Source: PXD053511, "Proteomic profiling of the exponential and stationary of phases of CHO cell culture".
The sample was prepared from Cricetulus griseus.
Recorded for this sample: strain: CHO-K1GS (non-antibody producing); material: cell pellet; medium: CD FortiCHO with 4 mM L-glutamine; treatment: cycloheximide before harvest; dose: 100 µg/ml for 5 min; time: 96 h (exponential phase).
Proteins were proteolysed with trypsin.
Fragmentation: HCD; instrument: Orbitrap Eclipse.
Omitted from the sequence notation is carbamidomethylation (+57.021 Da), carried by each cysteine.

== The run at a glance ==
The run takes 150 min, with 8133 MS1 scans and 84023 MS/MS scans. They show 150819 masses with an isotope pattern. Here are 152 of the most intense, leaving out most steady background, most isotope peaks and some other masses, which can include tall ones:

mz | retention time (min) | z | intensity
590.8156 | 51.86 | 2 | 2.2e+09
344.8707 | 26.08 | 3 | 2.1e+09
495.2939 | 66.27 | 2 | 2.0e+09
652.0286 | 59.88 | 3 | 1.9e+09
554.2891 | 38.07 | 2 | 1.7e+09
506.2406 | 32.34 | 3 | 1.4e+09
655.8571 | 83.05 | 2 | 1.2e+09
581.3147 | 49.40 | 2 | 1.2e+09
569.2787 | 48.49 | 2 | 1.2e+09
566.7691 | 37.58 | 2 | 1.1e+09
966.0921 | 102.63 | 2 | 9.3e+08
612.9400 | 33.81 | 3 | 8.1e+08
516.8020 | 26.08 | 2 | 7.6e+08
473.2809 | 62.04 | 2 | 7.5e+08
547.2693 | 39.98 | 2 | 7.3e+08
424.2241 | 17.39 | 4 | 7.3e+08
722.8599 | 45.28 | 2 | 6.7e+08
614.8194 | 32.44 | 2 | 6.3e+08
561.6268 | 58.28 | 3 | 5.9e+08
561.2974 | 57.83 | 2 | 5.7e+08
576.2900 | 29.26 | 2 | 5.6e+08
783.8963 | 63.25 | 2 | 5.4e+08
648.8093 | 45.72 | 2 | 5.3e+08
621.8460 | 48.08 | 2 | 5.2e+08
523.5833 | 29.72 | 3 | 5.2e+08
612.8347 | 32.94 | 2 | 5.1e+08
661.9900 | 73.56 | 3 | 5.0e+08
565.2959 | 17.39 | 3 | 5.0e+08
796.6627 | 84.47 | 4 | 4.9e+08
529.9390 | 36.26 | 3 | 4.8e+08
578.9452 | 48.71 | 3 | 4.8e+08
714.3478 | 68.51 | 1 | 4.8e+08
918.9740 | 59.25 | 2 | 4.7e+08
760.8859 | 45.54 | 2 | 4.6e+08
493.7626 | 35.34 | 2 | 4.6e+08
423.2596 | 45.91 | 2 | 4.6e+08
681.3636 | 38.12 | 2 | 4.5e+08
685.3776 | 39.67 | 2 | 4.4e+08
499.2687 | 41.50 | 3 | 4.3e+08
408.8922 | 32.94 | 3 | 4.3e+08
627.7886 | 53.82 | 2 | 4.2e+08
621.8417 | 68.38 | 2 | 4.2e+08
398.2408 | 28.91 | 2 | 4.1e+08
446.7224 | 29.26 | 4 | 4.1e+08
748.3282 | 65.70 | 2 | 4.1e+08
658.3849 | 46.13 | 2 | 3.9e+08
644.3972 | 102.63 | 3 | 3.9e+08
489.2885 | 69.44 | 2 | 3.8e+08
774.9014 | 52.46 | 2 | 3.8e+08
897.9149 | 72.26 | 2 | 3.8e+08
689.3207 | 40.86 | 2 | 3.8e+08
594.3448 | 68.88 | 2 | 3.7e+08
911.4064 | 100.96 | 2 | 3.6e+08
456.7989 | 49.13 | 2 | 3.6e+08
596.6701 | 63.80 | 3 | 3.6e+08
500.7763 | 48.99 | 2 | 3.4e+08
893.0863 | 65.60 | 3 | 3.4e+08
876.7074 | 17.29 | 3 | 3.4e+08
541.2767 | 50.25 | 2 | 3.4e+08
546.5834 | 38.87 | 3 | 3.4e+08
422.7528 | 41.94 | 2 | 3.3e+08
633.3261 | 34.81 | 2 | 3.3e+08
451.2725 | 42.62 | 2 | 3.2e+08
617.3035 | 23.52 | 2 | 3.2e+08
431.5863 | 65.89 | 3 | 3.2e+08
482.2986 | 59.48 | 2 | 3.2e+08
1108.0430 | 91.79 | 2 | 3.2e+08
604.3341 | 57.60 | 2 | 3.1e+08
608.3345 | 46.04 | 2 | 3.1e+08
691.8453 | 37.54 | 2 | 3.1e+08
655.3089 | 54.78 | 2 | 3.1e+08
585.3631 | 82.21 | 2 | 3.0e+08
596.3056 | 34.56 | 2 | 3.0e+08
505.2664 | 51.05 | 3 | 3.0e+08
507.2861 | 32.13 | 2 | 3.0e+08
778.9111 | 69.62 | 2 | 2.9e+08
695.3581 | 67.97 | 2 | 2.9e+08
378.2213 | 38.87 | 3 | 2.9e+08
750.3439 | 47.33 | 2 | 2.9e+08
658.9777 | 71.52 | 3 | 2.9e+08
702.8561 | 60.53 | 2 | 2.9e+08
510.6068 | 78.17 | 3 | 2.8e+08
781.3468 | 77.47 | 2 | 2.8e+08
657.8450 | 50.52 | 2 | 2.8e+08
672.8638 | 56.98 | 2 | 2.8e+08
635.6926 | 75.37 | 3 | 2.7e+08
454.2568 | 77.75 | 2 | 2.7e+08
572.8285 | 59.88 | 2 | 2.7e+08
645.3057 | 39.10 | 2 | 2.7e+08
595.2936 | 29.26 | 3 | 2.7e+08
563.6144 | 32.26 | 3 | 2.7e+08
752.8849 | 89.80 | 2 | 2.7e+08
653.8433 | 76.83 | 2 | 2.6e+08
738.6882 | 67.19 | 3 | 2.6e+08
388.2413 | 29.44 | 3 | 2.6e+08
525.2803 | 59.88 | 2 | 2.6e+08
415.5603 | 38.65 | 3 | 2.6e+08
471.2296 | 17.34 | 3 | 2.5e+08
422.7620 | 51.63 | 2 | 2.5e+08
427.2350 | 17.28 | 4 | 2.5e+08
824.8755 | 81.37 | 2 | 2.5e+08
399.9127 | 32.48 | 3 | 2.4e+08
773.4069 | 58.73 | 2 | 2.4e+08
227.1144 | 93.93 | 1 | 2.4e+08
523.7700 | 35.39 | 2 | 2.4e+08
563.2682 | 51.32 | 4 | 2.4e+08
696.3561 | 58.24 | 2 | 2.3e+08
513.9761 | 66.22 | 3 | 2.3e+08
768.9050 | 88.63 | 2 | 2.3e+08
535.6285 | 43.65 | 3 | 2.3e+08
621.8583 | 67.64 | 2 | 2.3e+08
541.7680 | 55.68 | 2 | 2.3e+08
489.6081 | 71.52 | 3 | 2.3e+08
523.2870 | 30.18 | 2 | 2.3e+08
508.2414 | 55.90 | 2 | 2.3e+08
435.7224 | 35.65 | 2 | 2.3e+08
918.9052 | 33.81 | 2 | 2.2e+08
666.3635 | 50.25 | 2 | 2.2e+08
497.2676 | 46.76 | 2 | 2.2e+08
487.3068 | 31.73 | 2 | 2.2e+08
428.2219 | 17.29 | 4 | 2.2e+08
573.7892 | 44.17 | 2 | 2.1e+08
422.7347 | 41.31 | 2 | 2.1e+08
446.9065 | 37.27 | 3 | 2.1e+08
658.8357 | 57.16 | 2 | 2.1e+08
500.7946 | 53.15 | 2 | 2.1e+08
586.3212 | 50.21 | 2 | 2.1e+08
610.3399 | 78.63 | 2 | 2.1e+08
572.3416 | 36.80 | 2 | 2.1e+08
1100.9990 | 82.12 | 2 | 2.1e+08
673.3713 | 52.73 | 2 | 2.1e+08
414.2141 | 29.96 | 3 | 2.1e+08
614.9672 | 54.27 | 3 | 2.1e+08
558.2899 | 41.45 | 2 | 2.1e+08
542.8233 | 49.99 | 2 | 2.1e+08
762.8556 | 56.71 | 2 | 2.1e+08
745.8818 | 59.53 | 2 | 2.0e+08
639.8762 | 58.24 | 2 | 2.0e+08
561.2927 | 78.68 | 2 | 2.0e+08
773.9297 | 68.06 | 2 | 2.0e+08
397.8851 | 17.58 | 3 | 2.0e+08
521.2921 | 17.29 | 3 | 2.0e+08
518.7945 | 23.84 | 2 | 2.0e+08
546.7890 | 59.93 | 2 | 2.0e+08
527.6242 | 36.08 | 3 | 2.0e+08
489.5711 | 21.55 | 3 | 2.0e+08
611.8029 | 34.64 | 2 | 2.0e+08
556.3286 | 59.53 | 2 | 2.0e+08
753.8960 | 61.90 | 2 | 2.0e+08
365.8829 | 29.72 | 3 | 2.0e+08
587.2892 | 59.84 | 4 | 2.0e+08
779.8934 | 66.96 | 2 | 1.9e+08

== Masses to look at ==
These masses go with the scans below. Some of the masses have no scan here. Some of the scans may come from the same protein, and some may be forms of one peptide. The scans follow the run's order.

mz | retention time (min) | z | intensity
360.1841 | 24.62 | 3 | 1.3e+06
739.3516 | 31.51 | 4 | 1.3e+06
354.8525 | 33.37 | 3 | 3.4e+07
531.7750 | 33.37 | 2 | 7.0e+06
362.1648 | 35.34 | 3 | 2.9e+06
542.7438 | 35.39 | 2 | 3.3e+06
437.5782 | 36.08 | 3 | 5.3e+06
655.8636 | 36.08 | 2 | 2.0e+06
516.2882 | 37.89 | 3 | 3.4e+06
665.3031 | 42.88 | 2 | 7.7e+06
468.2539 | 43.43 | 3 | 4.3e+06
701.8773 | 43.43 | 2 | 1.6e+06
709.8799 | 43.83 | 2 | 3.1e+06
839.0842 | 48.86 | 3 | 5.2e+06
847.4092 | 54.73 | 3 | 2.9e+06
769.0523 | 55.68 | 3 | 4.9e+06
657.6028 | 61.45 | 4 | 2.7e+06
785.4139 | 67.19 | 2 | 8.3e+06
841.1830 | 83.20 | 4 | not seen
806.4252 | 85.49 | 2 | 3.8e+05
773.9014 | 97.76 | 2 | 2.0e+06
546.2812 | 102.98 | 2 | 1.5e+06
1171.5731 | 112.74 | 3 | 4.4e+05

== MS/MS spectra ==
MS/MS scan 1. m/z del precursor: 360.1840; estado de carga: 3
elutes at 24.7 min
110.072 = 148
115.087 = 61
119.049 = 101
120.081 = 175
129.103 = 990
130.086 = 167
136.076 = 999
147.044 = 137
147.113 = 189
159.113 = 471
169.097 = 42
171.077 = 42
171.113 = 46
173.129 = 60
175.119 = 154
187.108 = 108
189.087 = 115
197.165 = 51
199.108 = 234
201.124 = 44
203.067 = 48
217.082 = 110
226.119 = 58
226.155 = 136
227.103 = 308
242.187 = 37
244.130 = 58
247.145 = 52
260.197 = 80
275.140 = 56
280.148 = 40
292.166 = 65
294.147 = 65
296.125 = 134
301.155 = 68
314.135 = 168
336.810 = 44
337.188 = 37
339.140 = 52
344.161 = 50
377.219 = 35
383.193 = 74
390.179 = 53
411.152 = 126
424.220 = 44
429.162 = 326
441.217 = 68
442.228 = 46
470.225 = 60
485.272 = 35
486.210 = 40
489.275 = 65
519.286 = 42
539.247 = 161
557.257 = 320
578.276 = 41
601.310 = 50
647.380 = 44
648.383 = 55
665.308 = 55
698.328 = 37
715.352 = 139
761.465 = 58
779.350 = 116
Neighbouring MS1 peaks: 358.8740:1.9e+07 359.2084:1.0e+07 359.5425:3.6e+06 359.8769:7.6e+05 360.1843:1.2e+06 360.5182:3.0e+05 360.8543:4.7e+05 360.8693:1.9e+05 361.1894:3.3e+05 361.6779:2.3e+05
Candidate: LSVNSHFM(+15.99)K
Confidence in the match: 0.90
Close rivals: none found
Source protein: Acyl carrier protein (Ndufab1, G3IIU8)
Fragment assignments: 129.10 = y1-H2O; 147.11 = y1; 120.08 = imm(F); 130.09 = y1-NH3; 110.07 = imm(H); 715.35 = y6-CH4SO; 779.35 = y6; 441.22 = y3; 294.15 = y2; 173.13 = a2; 665.31 = y5; 390.18 = y6++; 601.31 = y5-CH4SO; 201.12 = b2; 578.28 = y4; 377.22 = y3-CH4SO

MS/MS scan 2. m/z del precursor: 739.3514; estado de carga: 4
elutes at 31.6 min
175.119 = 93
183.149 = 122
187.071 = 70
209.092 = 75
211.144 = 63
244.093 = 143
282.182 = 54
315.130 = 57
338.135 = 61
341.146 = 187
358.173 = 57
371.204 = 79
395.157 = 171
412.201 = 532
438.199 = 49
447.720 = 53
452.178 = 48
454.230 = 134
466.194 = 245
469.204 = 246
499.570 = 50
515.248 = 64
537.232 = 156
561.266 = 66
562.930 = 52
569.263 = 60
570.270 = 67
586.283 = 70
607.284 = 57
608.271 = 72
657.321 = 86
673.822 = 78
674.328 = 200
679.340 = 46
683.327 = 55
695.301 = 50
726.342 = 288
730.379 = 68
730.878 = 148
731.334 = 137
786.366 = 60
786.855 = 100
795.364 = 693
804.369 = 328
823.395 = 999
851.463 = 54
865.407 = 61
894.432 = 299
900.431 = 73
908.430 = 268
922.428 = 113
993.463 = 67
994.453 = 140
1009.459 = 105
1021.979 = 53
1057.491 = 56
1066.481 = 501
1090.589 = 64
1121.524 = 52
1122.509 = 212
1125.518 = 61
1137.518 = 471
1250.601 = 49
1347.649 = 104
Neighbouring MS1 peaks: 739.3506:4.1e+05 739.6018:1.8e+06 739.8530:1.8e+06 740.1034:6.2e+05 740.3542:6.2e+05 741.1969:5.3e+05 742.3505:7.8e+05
Candidate: QPEGAAAKEEQPGADQPLAGDAPPEEHSK
Confidence in the match: 0.90
Close rivals: none found
Source protein: Synapse-associated protein 1 (Syap1, A0A8C2QJZ0)
Fragment assignments: 823.40 = y7; 795.36 = b16-H2O++; 412.20 = y7++; 1066.48 = y10; 1137.52 = y11; 804.37 = b16++; 894.43 = y8; 726.34 = y6; 908.43 = y18++; 469.20 = internal-PGADQ; 466.19 = b5-NH3; 1122.51 = b11-NH3; 674.33 = y13++; 341.15 = internal-DQP; 395.16 = b4-NH3; 537.23 = b6-NH3; 244.09 = internal-DQ; 994.45 = b10-NH3; 731.33 = b15-H2O++; 454.23 = internal-DQPL; 183.15 = internal-PL-CO; 1009.46 = y9; 1347.65 = y13; 371.20 = y3; 673.82 = b14-H2O++; 209.09 = b2-NH3; 900.43 = b18-H2O++; 608.27 = b7-NH3; 187.07 = internal-EG; 993.46 = b10-H2O; 570.27 = b11++; 561.27 = b11-H2O++; 515.25 = internal-KEEQ; 211.14 = internal-PL; 338.14 = b3-NH3; 865.41 = b9-NH3; 569.26 = y11++; 315.13 = internal-ADQ; 607.28 = b7-H2O; 1057.49 = b22-H2O++; 282.18 = internal-PLA; 1021.98 = b21-H2O++; 447.72 = y8++; 1121.52 = b11-H2O; 1250.60 = y12

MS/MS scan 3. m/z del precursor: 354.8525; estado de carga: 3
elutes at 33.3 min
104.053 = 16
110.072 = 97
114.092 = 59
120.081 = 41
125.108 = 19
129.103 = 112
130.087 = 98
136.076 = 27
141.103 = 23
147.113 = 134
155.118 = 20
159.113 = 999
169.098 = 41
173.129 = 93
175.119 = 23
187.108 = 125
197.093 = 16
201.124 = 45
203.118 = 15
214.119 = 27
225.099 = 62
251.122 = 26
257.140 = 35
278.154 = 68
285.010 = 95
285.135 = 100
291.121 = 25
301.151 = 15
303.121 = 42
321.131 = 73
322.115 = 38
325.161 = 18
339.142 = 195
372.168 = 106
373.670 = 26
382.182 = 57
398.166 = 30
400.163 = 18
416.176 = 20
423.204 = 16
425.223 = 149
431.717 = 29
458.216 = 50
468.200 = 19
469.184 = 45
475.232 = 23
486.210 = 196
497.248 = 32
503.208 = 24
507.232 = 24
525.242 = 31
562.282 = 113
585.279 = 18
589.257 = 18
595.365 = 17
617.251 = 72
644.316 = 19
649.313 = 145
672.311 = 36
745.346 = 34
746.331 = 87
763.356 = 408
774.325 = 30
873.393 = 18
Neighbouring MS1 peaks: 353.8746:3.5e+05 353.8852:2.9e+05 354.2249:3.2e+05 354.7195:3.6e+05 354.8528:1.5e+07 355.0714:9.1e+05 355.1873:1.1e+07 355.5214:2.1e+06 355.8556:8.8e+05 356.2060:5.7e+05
Relative to scan 1, the neutral mass is about 15.99 Da lighter. The peaks in common include that scan's b2 and y1. Shifted by that mass: scan 1's y2 to 278.15, y3 to 425.22, y4 to 562.28, y5 to 649.31, y6 to 763.36.
Candidate: LSVNSHFMK
Confidence in the match: 0.99
Close rivals: none found
Source protein: Acyl carrier protein (Ndufab1, G3IIU8)
Fragment assignments: 763.36 = y6; 486.21 = internal-NSHF; 339.14 = internal-NSH; 425.22 = y3; 649.31 = y5; 147.11 = y1; 562.28 = y4; 129.10 = y1-H2O; 372.17 = internal-SHF; 130.09 = y1-NH3; 110.07 = imm(H); 173.13 = a2; 746.33 = y6-NH3; 321.13 = internal-NSH-H2O; 278.15 = y2; 382.18 = y6++; 201.12 = b2; 120.08 = imm(F); 745.35 = y6-H2O; 431.72 = y7++; 373.67 = y6-NH3++; 503.21 = internal-SHFM; 475.23 = y8++; 416.18 = internal-HFM; 325.16 = y5++; 104.05 = imm(M); 423.20 = y7-NH3++; 301.15 = internal-SVN

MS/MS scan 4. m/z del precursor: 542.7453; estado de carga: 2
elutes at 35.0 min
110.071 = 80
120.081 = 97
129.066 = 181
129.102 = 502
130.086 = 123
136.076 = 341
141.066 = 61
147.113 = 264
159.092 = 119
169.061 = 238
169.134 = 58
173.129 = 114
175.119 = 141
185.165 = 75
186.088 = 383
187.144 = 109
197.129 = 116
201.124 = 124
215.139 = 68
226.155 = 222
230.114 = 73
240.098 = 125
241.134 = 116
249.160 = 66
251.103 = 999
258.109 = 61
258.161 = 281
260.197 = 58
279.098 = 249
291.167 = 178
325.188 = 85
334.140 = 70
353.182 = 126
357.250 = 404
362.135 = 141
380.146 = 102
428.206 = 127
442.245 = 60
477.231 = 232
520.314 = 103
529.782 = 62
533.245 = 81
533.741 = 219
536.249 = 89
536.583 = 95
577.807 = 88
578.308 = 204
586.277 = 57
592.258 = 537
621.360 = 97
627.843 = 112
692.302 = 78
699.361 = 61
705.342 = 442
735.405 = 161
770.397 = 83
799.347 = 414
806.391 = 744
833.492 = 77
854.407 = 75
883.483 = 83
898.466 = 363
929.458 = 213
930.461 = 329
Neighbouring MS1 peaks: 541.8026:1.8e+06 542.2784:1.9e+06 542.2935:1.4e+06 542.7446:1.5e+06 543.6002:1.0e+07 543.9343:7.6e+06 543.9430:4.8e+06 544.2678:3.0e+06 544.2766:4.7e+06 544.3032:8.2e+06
Candidate: DYTLDGESGK
Confidence in the match: 0.99
Close rivals: none found
Source protein: Signal recognition particle subunit SRP68 (Srp68, A0A9J7GBS4)
Fragment assignments: 251.10 = a2; 806.39 = y8; 592.26 = y6; 129.10 = y1-H2O; 705.34 = y7; 136.08 = imm(Y); 147.11 = y1; 279.10 = b2; 477.23 = y5; 533.74 = p-H2O++; 291.17 = y3; 362.14 = b3-H2O; 130.09 = y1-NH3; 380.15 = b3; 230.11 = y5-H2O++
Apparently also in the isolation window: GQYNTYPIK (2+), giving 186.09 = b2; 260.20 = y2; 357.25 = y3; 520.31 = y4; 621.36 = y5; 735.41 = y6; 898.47 = y7

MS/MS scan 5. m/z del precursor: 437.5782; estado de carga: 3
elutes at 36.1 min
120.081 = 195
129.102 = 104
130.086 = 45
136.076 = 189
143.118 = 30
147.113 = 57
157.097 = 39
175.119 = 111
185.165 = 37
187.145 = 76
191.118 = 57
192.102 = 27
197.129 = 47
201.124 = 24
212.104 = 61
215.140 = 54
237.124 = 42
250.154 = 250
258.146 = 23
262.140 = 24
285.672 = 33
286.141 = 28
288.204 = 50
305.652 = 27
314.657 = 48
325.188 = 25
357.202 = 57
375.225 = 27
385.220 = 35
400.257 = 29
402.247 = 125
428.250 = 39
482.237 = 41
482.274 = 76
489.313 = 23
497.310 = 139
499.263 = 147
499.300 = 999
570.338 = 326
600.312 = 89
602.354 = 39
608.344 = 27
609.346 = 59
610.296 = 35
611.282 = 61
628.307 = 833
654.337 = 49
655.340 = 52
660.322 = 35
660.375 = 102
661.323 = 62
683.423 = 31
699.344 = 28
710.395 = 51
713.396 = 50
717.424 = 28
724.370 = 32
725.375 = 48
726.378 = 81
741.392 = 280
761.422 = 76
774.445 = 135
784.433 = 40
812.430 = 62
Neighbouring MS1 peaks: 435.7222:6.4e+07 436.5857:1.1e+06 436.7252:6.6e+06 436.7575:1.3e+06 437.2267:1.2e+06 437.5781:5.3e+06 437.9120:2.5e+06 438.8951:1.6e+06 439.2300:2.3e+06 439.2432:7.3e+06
Candidate: QRVDEIAPNIR
Confidence in the match: 0.99
Close rivals: none found
Source protein: Signal recognition particle subunit SRP68 (Srp68, A0A9J7GBS4)
Fragment assignments: 499.30 = y4; 628.31 = b5; 570.34 = y5; 741.39 = b6; 250.15 = y4++; 499.26 = b4; 402.25 = y3; 175.12 = y1; 600.31 = a5; 482.27 = y4-NH3; 812.43 = b7; 611.28 = b5-NH3; 212.10 = internal-PN; 713.40 = a6; 288.20 = y2; 314.66 = b5++; 482.24 = b4-NH3; 784.43 = a7; 610.30 = b5-H2O; 385.22 = y3-NH3; 285.67 = y5++; 724.37 = b6-NH3; 683.42 = y6; 305.65 = b5-H2O++; 325.19 = internal-PNI

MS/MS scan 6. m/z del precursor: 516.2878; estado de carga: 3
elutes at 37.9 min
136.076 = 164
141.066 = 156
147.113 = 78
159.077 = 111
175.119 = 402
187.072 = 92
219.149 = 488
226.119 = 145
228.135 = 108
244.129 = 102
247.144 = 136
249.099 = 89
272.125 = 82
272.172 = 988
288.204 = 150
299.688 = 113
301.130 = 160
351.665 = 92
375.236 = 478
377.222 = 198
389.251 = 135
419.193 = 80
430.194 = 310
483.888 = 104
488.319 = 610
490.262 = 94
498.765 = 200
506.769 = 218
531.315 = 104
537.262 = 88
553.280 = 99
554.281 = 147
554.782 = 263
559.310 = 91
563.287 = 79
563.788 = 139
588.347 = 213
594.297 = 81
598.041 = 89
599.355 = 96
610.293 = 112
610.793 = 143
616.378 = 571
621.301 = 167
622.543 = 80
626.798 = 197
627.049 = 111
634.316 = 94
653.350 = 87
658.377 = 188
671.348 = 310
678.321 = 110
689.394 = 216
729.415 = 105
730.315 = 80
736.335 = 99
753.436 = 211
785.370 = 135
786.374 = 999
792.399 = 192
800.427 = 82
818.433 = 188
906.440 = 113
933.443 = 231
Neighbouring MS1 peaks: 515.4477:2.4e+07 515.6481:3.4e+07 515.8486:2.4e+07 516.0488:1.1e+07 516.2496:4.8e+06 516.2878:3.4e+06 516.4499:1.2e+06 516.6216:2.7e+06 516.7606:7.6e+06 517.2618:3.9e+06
Candidate: KITESVAETAQTIR
Confidence in the match: 0.99
Close rivals: none found
Source protein: Synapse-associated protein 1 (Syap1, A0A8C2QJZ0)
Fragment assignments: 175.12 = y1; 506.77 = b10-H2O++; 689.39 = y6; 588.35 = y5; 818.43 = y7; 658.38 = b6; 288.20 = y2; 389.25 = y3; 729.42 = b7; 531.32 = a5; 559.31 = b5; 800.43 = y7-H2O; 594.30 = y11-NH3++
Apparently also in the isolation window: ADKDYHFKVDNDENEHQLSLR (5+), giving 187.07 = b2; 375.24 = y3; 430.19 = b4; 488.32 = y4; 616.38 = y5; 730.32 = b6; 753.44 = y6

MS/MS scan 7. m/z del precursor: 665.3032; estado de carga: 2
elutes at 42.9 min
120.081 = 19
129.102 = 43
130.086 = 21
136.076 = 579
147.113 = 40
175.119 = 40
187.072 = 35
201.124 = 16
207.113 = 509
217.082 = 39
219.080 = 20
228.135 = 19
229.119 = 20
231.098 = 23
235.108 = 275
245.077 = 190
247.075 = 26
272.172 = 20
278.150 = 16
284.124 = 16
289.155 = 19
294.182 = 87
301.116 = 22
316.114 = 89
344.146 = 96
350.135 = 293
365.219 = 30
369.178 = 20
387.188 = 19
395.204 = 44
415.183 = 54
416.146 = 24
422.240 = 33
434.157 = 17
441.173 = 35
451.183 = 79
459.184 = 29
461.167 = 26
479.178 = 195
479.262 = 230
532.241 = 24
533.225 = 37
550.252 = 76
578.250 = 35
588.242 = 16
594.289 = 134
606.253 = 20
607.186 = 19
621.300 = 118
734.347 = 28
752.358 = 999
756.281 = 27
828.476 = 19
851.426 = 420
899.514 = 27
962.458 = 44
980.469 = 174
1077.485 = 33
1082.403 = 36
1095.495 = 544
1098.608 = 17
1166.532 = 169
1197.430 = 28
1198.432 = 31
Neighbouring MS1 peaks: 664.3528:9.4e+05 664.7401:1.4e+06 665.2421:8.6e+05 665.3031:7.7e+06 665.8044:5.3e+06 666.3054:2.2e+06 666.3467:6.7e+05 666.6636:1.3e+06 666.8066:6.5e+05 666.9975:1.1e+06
Candidate: YADEVSADGGAFK
Confidence in the match: 0.99
Close rivals: none found
Source protein: Signal recognition particle subunit SRP68 (Srp68, A0A9J7GBS4)
Fragment assignments: 752.36 = y8; 136.08 = imm(Y); 1095.50 = y11; 207.11 = a2; 851.43 = y9; 350.14 = b3; 235.11 = b2; 479.26 = y5; 479.18 = b4; 245.08 = internal-DE; 980.47 = y10; 1166.53 = y12; 594.29 = y6; 344.15 = internal-DEV; 316.11 = internal-ADE; 294.18 = y2; 451.18 = a4; 550.25 = a5; 415.18 = internal-ADEV; 962.46 = y10-H2O; 129.10 = y1-H2O; 147.11 = y1; 217.08 = internal-DE-CO; 578.25 = b5; 187.07 = internal-AD; 422.24 = y4; 1077.49 = y11-H2O; 365.22 = y3; 734.35 = y8-H2O; 461.17 = b4-H2O; 301.12 = internal-ADGG; 130.09 = y1-NH3; 229.12 = internal-EV; 120.08 = imm(F); 387.19 = internal-EVSA; 201.12 = internal-EV-CO

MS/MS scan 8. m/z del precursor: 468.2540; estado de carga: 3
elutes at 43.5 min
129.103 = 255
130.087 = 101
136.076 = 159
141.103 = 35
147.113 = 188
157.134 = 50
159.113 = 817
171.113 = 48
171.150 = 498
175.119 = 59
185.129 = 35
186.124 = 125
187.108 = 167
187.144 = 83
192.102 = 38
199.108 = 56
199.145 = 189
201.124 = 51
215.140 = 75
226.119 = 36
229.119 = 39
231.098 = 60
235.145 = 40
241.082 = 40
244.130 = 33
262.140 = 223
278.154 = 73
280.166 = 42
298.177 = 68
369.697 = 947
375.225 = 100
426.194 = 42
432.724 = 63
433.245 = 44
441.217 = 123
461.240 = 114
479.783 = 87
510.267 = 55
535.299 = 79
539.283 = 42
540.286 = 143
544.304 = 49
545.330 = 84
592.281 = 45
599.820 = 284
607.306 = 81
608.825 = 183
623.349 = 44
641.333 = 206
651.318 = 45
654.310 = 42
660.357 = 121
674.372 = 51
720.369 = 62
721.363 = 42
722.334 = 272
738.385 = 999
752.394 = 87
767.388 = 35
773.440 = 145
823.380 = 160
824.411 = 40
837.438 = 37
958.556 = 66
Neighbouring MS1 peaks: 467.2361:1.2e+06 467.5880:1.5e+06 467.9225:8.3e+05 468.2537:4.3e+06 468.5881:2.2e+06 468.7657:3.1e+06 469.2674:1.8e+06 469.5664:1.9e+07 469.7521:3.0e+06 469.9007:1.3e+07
Candidate: SVEEGKIDGIIDK
Confidence in the match: 0.99
Close rivals: none found
Source protein: Synapse-associated protein 1 (Syap1, A0A8C2QJZ0)
Fragment assignments: 159.11 = a2; 599.82 = y11-H2O++; 129.10 = y1-H2O; 262.14 = y2; 147.11 = y1; 608.83 = y11++; 187.11 = b2; 773.44 = y7; 660.36 = y6; 130.09 = y1-NH3; 375.23 = y3; 479.78 = y9++; 545.33 = y5; 535.30 = y10-H2O++; 958.56 = y9; 544.30 = y10++; 244.13 = y2-H2O
Apparently also in the isolation window: VVPTVYMK (2+), giving 199.15 = b2; 278.15 = y2; 441.22 = y3; 540.29 = y4; 641.33 = y5; 738.39 = y6

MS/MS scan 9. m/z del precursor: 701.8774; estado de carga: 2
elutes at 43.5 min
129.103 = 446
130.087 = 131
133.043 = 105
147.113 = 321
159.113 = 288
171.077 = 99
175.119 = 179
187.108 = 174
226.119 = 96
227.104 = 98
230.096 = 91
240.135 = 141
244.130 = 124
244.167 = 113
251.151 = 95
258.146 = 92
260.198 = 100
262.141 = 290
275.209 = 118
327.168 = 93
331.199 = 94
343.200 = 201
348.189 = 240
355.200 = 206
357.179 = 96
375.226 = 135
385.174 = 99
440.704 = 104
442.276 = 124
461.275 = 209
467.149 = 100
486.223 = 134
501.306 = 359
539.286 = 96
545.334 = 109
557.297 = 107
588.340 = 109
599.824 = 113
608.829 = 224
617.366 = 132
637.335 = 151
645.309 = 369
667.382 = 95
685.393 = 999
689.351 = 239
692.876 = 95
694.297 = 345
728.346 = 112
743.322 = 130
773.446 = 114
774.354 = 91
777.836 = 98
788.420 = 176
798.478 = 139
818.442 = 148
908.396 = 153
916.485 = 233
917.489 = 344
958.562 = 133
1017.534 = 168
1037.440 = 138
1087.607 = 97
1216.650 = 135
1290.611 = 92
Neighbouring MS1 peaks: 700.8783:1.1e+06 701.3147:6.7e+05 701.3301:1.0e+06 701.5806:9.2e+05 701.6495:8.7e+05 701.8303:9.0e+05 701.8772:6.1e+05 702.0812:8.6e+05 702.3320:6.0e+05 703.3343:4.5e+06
Same neutral mass as scan 8, at another charge and at about the same time. Recurring here: that scan's b2, y1, y2, y3, y5, y7, y9 and y11++.
Candidate: SVEEGKIDGIIDK
Confidence in the match: 0.99
Close rivals: none found
Source protein: Synapse-associated protein 1 (Syap1, A0A8C2QJZ0)
Fragment assignments: 129.10 = y1-H2O; 147.11 = y1; 262.14 = y2; 159.11 = a2; 608.83 = y11++; 187.11 = b2; 1216.65 = y11; 375.23 = y3; 958.56 = y9; 130.09 = y1-NH3; 244.13 = y2-H2O; 773.45 = y7; 599.82 = y11-H2O++; 545.33 = y5; 1087.61 = y10; 692.88 = p-H2O++

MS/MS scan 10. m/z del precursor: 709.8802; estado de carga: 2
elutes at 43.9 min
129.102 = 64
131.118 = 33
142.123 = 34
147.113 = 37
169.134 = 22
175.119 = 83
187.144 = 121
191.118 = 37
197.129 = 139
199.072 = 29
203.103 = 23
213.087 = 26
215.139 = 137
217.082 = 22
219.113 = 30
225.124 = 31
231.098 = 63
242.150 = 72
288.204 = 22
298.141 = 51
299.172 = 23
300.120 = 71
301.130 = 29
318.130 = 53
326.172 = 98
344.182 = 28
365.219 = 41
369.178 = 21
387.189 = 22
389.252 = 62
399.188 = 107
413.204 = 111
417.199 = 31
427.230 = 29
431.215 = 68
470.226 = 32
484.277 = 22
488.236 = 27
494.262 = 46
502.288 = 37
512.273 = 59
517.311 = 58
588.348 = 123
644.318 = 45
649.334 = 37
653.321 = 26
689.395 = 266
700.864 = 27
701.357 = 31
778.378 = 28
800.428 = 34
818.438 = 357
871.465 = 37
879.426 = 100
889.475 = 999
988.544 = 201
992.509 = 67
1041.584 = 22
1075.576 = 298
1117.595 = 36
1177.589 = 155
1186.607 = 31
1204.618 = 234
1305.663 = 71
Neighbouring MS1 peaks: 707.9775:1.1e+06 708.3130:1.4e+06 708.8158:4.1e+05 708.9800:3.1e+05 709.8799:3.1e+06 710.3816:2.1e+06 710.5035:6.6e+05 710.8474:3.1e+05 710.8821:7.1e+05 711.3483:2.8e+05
Compared with scan 6, the neutral mass is about 128.10 Da lighter. The peaks in common include scan 6's y1, y2, y3, y5, y6 and y7. Shifted by that mass: scan 6's b5 to 431.22 (b4 here).
Candidate: ITESVAETAQTIR
Confidence in the match: 0.99
Close rivals: none found
Source protein: Synapse-associated protein 1 (Syap1, A0A8C2QJZ0)
Fragment assignments: 889.48 = y8; 818.44 = y7; 1075.58 = y10; 689.40 = y6; 1204.62 = y11; 988.54 = y9; 197.13 = b2-H2O; 215.14 = b2; 588.35 = y5; 187.14 = a2; 413.20 = b4-H2O; 326.17 = b3-H2O; 175.12 = y1; 1305.66 = y12; 300.12 = internal-TES-H2O; 431.22 = b4; 231.10 = internal-TE; 389.25 = y3; 512.27 = b5-H2O; 517.31 = y4; 318.13 = internal-TES; 871.47 = y8-H2O; 800.43 = y7-H2O; 1186.61 = y11-H2O; 417.20 = internal-TESV; 199.07 = internal-ES-H2O; 344.18 = b3; 213.09 = internal-TE-H2O; 203.10 = internal-TE-CO; 217.08 = internal-ES; 387.19 = internal-ESVA; 288.20 = y2

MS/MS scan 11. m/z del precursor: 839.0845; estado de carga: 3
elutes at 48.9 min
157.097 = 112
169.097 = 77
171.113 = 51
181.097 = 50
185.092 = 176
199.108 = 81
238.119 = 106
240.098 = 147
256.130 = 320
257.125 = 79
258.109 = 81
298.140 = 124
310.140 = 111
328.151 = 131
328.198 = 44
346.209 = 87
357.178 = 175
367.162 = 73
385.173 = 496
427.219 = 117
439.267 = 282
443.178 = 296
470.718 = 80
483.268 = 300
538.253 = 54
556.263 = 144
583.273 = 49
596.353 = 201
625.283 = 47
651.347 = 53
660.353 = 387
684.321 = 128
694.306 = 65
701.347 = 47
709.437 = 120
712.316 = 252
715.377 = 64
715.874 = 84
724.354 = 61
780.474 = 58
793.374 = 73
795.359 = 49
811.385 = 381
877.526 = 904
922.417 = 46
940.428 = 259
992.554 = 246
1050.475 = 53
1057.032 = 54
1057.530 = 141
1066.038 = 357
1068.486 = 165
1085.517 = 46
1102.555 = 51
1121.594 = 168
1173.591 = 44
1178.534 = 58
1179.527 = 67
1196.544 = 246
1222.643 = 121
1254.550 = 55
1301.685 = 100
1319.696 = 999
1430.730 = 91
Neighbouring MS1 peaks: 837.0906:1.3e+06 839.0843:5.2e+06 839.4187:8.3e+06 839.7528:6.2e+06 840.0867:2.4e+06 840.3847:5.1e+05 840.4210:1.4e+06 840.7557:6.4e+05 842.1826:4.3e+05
Candidate: SPAEPTEVEQQPTEDPALLHQAK
Confidence in the match: 0.70
Close rivals: PSAEPTEVEQQPTEDPALLHQAK, probability 0.25
The peaks leave doubt about the order of one residue pair.
Source protein: Synapse-associated protein 1 (Syap1, A0A8C2QJZ0), if the peptide is right
Fragment assignments (best match): 1319.70 = y12; 877.53 = y8; 385.17 = b4; 660.35 = y12++; 811.39 = b8; 1066.04 = y19++; 256.13 = b3; 483.27 = y4; 443.18 = internal-PTED; 439.27 = y8++; 940.43 = b9; 712.32 = b7; 1196.54 = b11; 992.55 = y9; 596.35 = y5; 185.09 = b2; 357.18 = a4; 1121.59 = y10; 1068.49 = b10; 240.10 = internal-EQ-H2O; 556.26 = internal-PTEVE; 1057.53 = y19-NH3++; 328.15 = internal-EPT; 684.32 = a7; 298.14 = internal-PAE; 1222.64 = y11; 709.44 = y6; 427.22 = internal-PTEV; 157.10 = a2; 310.14 = internal-EPT-H2O; 238.12 = b3-H2O; 1301.69 = y12-H2O; 1430.73 = y13-NH3; 346.21 = y3; 715.87 = y13-NH3++; 258.11 = internal-EQ; 199.11 = internal-PT; 257.13 = internal-QQ; 169.10 = internal-PA; 793.37 = b8-H2O; 367.16 = b4-H2O; 1179.53 = b11-NH3; 694.31 = b7-H2O; 715.38 = y13-H2O++; 780.47 = y7; 1178.53 = b11-H2O; 1057.03 = y19-H2O++; 1050.48 = b10-H2O; 651.35 = y12-H2O++; 171.11 = internal-PT-CO; 181.10 = internal-PT-H2O; 583.27 = b6; 625.28 = internal-PAEPTE; 922.42 = b9-H2O; 1085.52 = b20++; 328.20 = y3-H2O

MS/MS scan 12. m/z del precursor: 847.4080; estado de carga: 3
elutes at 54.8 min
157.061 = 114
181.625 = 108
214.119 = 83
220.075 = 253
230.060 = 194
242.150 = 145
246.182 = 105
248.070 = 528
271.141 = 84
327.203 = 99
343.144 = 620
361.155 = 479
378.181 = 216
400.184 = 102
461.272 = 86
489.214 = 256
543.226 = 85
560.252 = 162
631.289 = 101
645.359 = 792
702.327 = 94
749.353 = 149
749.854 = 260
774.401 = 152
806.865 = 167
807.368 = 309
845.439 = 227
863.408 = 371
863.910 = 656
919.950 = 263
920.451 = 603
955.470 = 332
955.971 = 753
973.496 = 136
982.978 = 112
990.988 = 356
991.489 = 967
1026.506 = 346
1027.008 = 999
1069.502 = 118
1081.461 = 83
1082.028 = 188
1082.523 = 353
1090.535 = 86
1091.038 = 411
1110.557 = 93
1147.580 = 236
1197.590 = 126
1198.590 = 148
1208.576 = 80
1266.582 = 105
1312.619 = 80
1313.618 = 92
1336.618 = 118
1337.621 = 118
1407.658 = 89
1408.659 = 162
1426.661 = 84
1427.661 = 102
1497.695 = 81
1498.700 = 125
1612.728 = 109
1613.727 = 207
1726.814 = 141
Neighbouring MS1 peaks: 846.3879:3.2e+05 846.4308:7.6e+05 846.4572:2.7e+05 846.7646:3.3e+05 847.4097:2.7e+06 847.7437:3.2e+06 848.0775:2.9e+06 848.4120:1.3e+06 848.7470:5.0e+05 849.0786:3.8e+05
Candidate: CSLQAAAILDANDSHQAEPSSQVK
Confidence in the match: 0.99
Close rivals: none found
Source protein: Signal recognition particle subunit SRP68 (Srp68, A0A9J7GBS4)
Fragment assignments: 645.36 = y6; 955.97 = y18++ iso1; 863.91 = y16++ iso1; 343.14 = b3-H2O; 248.07 = b2; 361.16 = b3; 863.41 = y16++; 990.99 = y19++; 1082.52 = y21-NH3++ iso1; 1026.51 = y20++; 955.47 = y18++; 807.37 = y15++ iso1; 919.95 = y17++; 749.85 = y14++ iso1; 489.21 = b4; 220.08 = a2; 845.44 = y8; 1613.73 = y15 iso1; 230.06 = b2-H2O; 1082.03 = y21-NH3++; 806.87 = y15++; 560.25 = b5; 1408.66 = y13-H2O; 774.40 = y7; 749.35 = y14++; 1198.59 = y11 iso1; 242.15 = internal-LQ; 973.50 = y9; 1197.59 = y11; 1498.70 = y14 iso1; 1612.73 = y15; 246.18 = y2; 400.18 = internal-PSSQ; 1427.66 = y13 iso1; 631.29 = b6; 327.20 = internal-AAAI; 702.33 = b7; 1110.56 = y10; 1313.62 = y12 iso1; 1090.54 = y21++; 461.27 = y4; 543.23 = b5-NH3; 271.14 = internal-QAA; 1426.66 = y13; 214.12 = internal-AAA; 1497.70 = y14; 1312.62 = y12

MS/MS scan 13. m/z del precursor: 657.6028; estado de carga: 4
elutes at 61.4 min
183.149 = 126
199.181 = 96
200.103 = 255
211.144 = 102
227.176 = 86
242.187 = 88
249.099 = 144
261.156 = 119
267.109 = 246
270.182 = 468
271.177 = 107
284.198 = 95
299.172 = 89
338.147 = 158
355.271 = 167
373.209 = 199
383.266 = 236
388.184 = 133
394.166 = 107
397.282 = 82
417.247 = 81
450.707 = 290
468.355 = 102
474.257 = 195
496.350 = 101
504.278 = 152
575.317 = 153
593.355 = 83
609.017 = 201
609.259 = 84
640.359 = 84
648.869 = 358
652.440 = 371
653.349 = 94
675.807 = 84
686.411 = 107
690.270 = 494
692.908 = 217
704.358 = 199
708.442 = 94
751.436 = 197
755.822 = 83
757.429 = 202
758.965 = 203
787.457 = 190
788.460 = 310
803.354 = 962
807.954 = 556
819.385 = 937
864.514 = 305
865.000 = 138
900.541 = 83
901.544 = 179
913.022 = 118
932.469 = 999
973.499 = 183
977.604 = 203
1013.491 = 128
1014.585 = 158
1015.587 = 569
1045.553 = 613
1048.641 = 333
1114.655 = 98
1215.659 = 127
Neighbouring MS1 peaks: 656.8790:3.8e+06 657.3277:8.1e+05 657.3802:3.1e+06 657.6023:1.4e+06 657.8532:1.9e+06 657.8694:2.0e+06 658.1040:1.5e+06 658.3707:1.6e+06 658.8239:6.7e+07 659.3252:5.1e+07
Candidate: SSREDDLPLTEAVRPKT(+79.97)PPVVIK
Confidence in the match: 0.85
Close rivals: none found
Source protein: Synapse-associated protein 1 (Syap1, A0A8C2QJZ0)
Fragment assignments: 803.35 = b7; 807.95 = y14++; 690.27 = b6; 652.44 = y6; 450.71 = b8++; 692.91 = y12++; 758.97 = y14-H3PO4++; 757.43 = y13++; 609.02 = y16+++; 1013.49 = b9; 913.02 = y16++; 708.44 = y13-H3PO4++; 653.35 = p-NH3++++; 242.19 = y2-H2O

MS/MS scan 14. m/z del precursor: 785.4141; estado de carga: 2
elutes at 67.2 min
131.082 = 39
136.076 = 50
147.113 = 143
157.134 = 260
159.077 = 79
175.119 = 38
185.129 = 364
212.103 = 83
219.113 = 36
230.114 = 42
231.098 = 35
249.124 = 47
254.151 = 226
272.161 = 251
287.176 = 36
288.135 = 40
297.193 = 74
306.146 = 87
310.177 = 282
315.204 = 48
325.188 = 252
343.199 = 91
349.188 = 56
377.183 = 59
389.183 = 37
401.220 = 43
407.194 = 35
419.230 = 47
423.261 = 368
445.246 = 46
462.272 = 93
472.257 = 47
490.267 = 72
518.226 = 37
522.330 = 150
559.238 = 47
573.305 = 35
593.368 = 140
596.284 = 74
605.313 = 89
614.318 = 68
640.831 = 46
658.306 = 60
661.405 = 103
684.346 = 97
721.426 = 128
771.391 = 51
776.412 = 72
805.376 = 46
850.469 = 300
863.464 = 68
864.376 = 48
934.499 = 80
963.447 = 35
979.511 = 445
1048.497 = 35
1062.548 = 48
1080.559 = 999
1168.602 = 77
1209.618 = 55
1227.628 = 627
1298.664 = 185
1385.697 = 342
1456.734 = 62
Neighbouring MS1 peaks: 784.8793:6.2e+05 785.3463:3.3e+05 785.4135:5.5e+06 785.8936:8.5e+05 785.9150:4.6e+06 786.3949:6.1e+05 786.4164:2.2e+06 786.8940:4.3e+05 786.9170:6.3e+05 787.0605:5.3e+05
Candidate: LASAFTEEQAVLYK
Confidence in the match: 0.99
Close rivals: none found
Source protein: Signal recognition particle subunit SRP68 (Srp68, A0A9J7GBS4)
Fragment assignments: 1080.56 = y9; 1227.63 = y10; 979.51 = y8; 423.26 = y3; 185.13 = b2; 1385.70 = y12; 850.47 = y7; 310.18 = y2; 157.13 = a2; 325.19 = b4-H2O; 272.16 = b3; 254.15 = b3-H2O; 1298.66 = y11; 522.33 = y4; 147.11 = y1; 593.37 = y5; 721.43 = y6; 684.35 = y12-H2O++; 462.27 = a5; 343.20 = b4; 605.31 = y10-H2O++; 306.15 = internal-SAF; 212.10 = internal-ASA-H2O; 159.08 = internal-AS; 776.41 = p-H2O++; 490.27 = b5; 614.32 = y10++; 1456.73 = y13; 377.18 = internal-ASAF; 1209.62 = y10-H2O; 136.08 = imm(Y); 315.20 = a4; 1062.55 = y9-H2O; 472.26 = b5-H2O; 249.12 = internal-FT; 640.83 = y11-H2O++; 230.11 = internal-ASA; 288.14 = internal-SAF-H2O; 131.08 = internal-AS-CO; 219.11 = internal-AF; 1048.50 = b10; 231.10 = internal-TE; 573.31 = b6-H2O; 407.19 = internal-SAFT

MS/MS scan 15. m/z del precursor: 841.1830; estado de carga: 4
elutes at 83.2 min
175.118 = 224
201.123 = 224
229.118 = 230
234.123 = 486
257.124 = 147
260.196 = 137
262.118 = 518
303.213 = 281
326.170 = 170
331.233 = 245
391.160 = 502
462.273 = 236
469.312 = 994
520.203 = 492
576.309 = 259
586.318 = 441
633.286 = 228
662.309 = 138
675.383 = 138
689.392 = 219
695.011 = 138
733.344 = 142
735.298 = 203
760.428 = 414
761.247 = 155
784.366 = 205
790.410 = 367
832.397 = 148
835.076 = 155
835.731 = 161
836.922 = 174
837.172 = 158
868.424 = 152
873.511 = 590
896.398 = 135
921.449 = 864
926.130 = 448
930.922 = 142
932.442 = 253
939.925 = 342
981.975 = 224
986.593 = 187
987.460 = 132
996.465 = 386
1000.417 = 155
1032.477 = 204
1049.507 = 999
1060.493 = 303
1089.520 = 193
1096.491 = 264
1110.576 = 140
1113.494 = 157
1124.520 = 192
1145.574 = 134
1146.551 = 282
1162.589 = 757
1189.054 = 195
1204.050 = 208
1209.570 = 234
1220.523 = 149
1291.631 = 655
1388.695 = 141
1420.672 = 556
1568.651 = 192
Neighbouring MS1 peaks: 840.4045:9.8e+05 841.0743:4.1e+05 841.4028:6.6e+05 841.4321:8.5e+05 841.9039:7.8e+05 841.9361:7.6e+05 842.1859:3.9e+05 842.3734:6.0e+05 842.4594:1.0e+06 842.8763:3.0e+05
Candidate: KSEAAVPPWVDSHDEETIQQQILALSADKR
Confidence in the match: 0.90
Close rivals: none found
Source protein: Synapse-associated protein 1 (Syap1, A0A8C2QJZ0)
Fragment assignments: 1162.59 = b11-H2O; 1291.63 = y22++; 873.51 = y8; 926.13 = y24+++; 586.32 = b6; 760.43 = y7; 996.47 = b18++; 939.93 = b17++; 1060.49 = b19++; 303.21 = y2; 576.31 = y5; 175.12 = y1; 689.39 = y6; 1124.52 = b20++; 986.59 = y9; 836.92 = p-NH3++++; 837.17 = p-NH3++++ iso1; 930.92 = b17-H2O++; 1388.70 = y24++; 987.46 = b18-H2O++

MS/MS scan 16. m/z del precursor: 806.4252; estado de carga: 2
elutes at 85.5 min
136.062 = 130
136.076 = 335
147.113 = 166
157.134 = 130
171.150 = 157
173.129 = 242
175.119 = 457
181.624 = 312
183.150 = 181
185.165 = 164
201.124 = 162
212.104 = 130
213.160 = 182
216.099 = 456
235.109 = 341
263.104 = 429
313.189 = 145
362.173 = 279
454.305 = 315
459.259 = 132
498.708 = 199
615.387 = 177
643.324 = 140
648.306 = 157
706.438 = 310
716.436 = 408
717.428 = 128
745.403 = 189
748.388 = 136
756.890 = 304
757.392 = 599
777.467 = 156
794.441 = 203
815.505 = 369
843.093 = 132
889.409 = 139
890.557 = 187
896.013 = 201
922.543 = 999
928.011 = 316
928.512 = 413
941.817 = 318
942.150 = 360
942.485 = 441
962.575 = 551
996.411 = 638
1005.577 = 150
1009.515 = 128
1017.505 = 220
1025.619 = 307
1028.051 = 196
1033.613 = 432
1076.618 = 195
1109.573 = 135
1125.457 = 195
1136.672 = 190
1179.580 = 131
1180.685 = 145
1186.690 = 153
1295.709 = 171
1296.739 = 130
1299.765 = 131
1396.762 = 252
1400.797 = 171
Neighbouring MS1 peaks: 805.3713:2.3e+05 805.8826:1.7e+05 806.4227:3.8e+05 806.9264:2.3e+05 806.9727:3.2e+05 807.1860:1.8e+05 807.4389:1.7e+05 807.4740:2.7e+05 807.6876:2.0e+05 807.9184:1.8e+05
Candidate: SQTDFAFVTGNLIAK
Confidence in the match: 0.99
Close rivals: none found
Source protein: 1-alkyl-2-acetylglycerophosphocholine esterase (H671_2g6450, A0A061IHN3)
Fragment assignments: 962.58 = y9; 216.10 = b2; 1033.61 = y10; 716.44 = y7; 815.51 = y8; 1396.76 = y13; 615.39 = y6; 1295.71 = y12; 147.11 = y1; 201.12 = y2-NH3; 1180.69 = y11

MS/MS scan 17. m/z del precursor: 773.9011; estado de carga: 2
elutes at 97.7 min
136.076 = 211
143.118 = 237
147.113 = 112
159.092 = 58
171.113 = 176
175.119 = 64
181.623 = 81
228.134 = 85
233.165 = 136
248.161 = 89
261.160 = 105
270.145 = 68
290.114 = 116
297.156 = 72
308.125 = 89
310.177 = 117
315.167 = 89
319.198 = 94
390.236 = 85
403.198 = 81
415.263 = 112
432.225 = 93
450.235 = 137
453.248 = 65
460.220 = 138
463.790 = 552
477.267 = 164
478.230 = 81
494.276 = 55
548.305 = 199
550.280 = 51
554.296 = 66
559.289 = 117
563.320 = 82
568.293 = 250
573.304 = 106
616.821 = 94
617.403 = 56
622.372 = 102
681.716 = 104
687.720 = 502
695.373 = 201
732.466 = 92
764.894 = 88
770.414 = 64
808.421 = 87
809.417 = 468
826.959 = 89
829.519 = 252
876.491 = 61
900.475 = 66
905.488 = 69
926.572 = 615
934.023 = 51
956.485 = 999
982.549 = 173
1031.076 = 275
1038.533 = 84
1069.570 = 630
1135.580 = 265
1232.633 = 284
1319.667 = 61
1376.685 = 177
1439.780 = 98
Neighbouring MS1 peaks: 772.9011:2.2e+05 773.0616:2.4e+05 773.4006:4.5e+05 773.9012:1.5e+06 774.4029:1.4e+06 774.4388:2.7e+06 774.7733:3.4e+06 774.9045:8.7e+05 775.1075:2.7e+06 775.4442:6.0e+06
Candidate: GLGSYLFNFASAATK
Confidence in the match: 0.99
Close rivals: none found
Source protein: Synapse-associated protein 1 (Syap1, A0A8C2QJZ0)
Fragment assignments: 956.49 = y9; 1069.57 = y10; 809.42 = y8; 1232.63 = y11; 143.12 = a2; 136.08 = imm(Y); 695.37 = y7; 548.31 = y6; 1376.69 = y13; 171.11 = b2; 477.27 = y5; 460.22 = b5-H2O; 450.24 = a5; 290.11 = internal-GSY-H2O; 147.11 = y1; 573.30 = b6-H2O; 319.20 = y3; 616.82 = y11++; 315.17 = b4; 308.13 = internal-GSY; 248.16 = y2; 764.89 = p-H2O++; 228.13 = b3; 390.24 = y4; 478.23 = b5; 297.16 = b4-H2O; 1319.67 = y12
Apparently also in the isolation window: LFPPWIKPADTEPPPLLVYK (3+), giving 261.16 = b2; 310.18 = y2; 732.47 = y6; 829.52 = y7; 926.57 = y8; 1439.78 = y13

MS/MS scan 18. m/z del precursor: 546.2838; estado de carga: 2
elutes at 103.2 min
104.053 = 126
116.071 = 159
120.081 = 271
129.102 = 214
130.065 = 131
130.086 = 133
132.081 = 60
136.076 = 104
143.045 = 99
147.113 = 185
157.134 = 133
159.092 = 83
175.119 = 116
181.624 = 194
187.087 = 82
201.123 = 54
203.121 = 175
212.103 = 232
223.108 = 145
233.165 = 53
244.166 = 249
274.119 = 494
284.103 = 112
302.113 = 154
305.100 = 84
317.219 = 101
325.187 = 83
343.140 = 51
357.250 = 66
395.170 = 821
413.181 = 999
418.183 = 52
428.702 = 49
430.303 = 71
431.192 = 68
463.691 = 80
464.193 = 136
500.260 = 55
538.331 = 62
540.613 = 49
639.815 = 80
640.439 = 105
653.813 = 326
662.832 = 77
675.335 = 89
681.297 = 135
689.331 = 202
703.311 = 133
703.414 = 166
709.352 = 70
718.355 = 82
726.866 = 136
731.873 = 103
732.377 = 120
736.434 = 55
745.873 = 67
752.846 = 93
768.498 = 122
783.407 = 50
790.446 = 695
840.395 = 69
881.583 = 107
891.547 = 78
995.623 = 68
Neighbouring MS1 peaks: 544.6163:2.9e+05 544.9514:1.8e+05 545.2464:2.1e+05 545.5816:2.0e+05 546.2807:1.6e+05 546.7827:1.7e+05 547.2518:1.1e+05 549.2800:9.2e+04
Candidate: DWSSWLGLK
Confidence in the match: 0.99
Close rivals: none found
Source protein: Synapse-associated protein 1 (Syap1, A0A8C2QJZ0)
Fragment assignments: 790.45 = y7; 274.12 = a2; 129.10 = y1-H2O; 147.11 = y1; 703.41 = y6; 302.11 = b2; 130.09 = y1-NH3; 284.10 = b2-H2O; 317.22 = y3; 159.09 = imm(W); 430.30 = y4

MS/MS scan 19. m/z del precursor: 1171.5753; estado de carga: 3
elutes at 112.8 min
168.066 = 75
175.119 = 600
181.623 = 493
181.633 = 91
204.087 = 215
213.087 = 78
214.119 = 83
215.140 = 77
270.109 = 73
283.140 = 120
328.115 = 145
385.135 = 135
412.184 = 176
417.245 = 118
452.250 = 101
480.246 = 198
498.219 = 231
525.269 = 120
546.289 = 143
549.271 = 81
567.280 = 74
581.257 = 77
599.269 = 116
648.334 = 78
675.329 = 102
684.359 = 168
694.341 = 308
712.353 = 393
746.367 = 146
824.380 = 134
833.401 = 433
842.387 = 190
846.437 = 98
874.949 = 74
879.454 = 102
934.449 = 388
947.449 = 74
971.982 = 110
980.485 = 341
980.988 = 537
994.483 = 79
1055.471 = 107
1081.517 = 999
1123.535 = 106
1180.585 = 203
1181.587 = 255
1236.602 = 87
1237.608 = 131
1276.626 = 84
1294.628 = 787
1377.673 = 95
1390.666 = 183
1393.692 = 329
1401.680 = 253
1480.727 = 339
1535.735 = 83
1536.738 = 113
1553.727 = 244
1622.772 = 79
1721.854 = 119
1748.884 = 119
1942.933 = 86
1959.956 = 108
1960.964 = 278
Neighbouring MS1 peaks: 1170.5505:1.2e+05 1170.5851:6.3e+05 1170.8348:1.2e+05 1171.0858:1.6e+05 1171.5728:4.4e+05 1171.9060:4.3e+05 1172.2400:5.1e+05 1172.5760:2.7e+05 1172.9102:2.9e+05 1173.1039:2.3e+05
Candidate: LGPDDTLPGQELSTEPDGPLSVNVFTSAEELER
Confidence in the match: 0.99
Close rivals: none found
Source protein: Eva-1 homolog B (Eva1b, G3H9W9)
Fragment assignments: 1081.52 = y9; 1294.63 = y11; 175.12 = y1; 980.99 = y18++ iso1; 833.40 = y7; 712.35 = b7; 934.45 = y8; 980.49 = y18++; 1480.73 = y13; 1393.69 = y12; 694.34 = b7-H2O; 1181.59 = y10 iso1; 1553.73 = b15; 498.22 = b5; 1180.59 = y10; 480.25 = internal-PDGPL; 412.18 = internal-PGQE; 684.36 = a7; 746.37 = y6; 328.12 = internal-PDD; 546.29 = y4; 385.14 = internal-GPDD; 1237.61 = b12 iso1; 525.27 = internal-PGQEL; 283.14 = internal-PGQ; 417.25 = y3; 599.27 = b6; 1536.74 = b15-H2O iso1; 971.98 = y18-NH3++; 1959.96 = y18; 1123.54 = b11; 675.33 = y5; 1236.60 = b12; 1942.93 = y18-NH3; 1276.63 = y11-H2O; 1535.74 = b15-H2O; 214.12 = internal-VN; 994.48 = b10; 213.09 = internal-PD; 581.26 = b6-H2O; 215.14 = internal-TL; 567.28 = internal-PDGPLS; 270.11 = internal-GPD

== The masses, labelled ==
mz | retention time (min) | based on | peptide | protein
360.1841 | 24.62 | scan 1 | LSVNSHFM(+15.99)K | Ndufab1
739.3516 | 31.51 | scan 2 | QPEGAAAKEEQPGADQPLAGDAPPEEHSK | Syap1
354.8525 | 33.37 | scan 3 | LSVNSHFMK | Ndufab1
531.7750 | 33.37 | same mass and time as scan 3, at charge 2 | LSVNSHFMK | Ndufab1
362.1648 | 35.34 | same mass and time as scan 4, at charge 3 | DYTLDGESGK | Srp68
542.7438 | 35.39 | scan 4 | DYTLDGESGK | Srp68
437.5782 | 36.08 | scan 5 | QRVDEIAPNIR | Srp68
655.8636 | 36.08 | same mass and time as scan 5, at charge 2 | QRVDEIAPNIR | Srp68
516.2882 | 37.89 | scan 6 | KITESVAETAQTIR | Syap1
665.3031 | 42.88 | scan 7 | YADEVSADGGAFK | Srp68
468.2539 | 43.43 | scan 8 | SVEEGKIDGIIDK | Syap1
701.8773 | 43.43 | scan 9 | SVEEGKIDGIIDK | Syap1
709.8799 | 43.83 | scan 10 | ITESVAETAQTIR | Syap1
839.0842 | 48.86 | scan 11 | SPAEPTEVEQQPTEDPALLHQAK (uncertain) | Syap1, if the peptide is right
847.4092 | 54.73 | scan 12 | CSLQAAAILDANDSHQAEPSSQVK | Srp68
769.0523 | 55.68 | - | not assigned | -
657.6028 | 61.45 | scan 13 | SSREDDLPLTEAVRPKT(+79.97)PPVVIK | Syap1
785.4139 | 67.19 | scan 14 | LASAFTEEQAVLYK | Srp68
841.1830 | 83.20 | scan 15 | KSEAAVPPWVDSHDEETIQQQILALSADKR | Syap1
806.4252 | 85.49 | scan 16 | SQTDFAFVTGNLIAK | 1-alkyl-2-acetylglycerophosphocholine esterase (A0A061IHN3)
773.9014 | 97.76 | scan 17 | GLGSYLFNFASAATK | Syap1
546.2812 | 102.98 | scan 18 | DWSSWLGLK | Syap1
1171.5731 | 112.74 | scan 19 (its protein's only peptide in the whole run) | LGPDDTLPGQELSTEPDGPLSVNVFTSAEELER | Eva1b (rests on one peptide)

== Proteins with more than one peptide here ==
- Scans 2, 6, 8, 9, 10, 13, 15, 17 and 18: 8 peptides of Synapse-associated protein 1 (Syap1, A0A8C2QJZ0). These scans cover residues 4-41, 65-93, 95-107, 128-157 and 240-262 of its 360 residues. Scan 11 may belong here too.
- Scans 4, 5, 7, 12 and 14: 5 peptides of Signal recognition particle subunit SRP68 (Srp68, A0A9J7GBS4). These scans cover residues 220-244, 362-371, 491-503 and 524-547 of its 625 residues.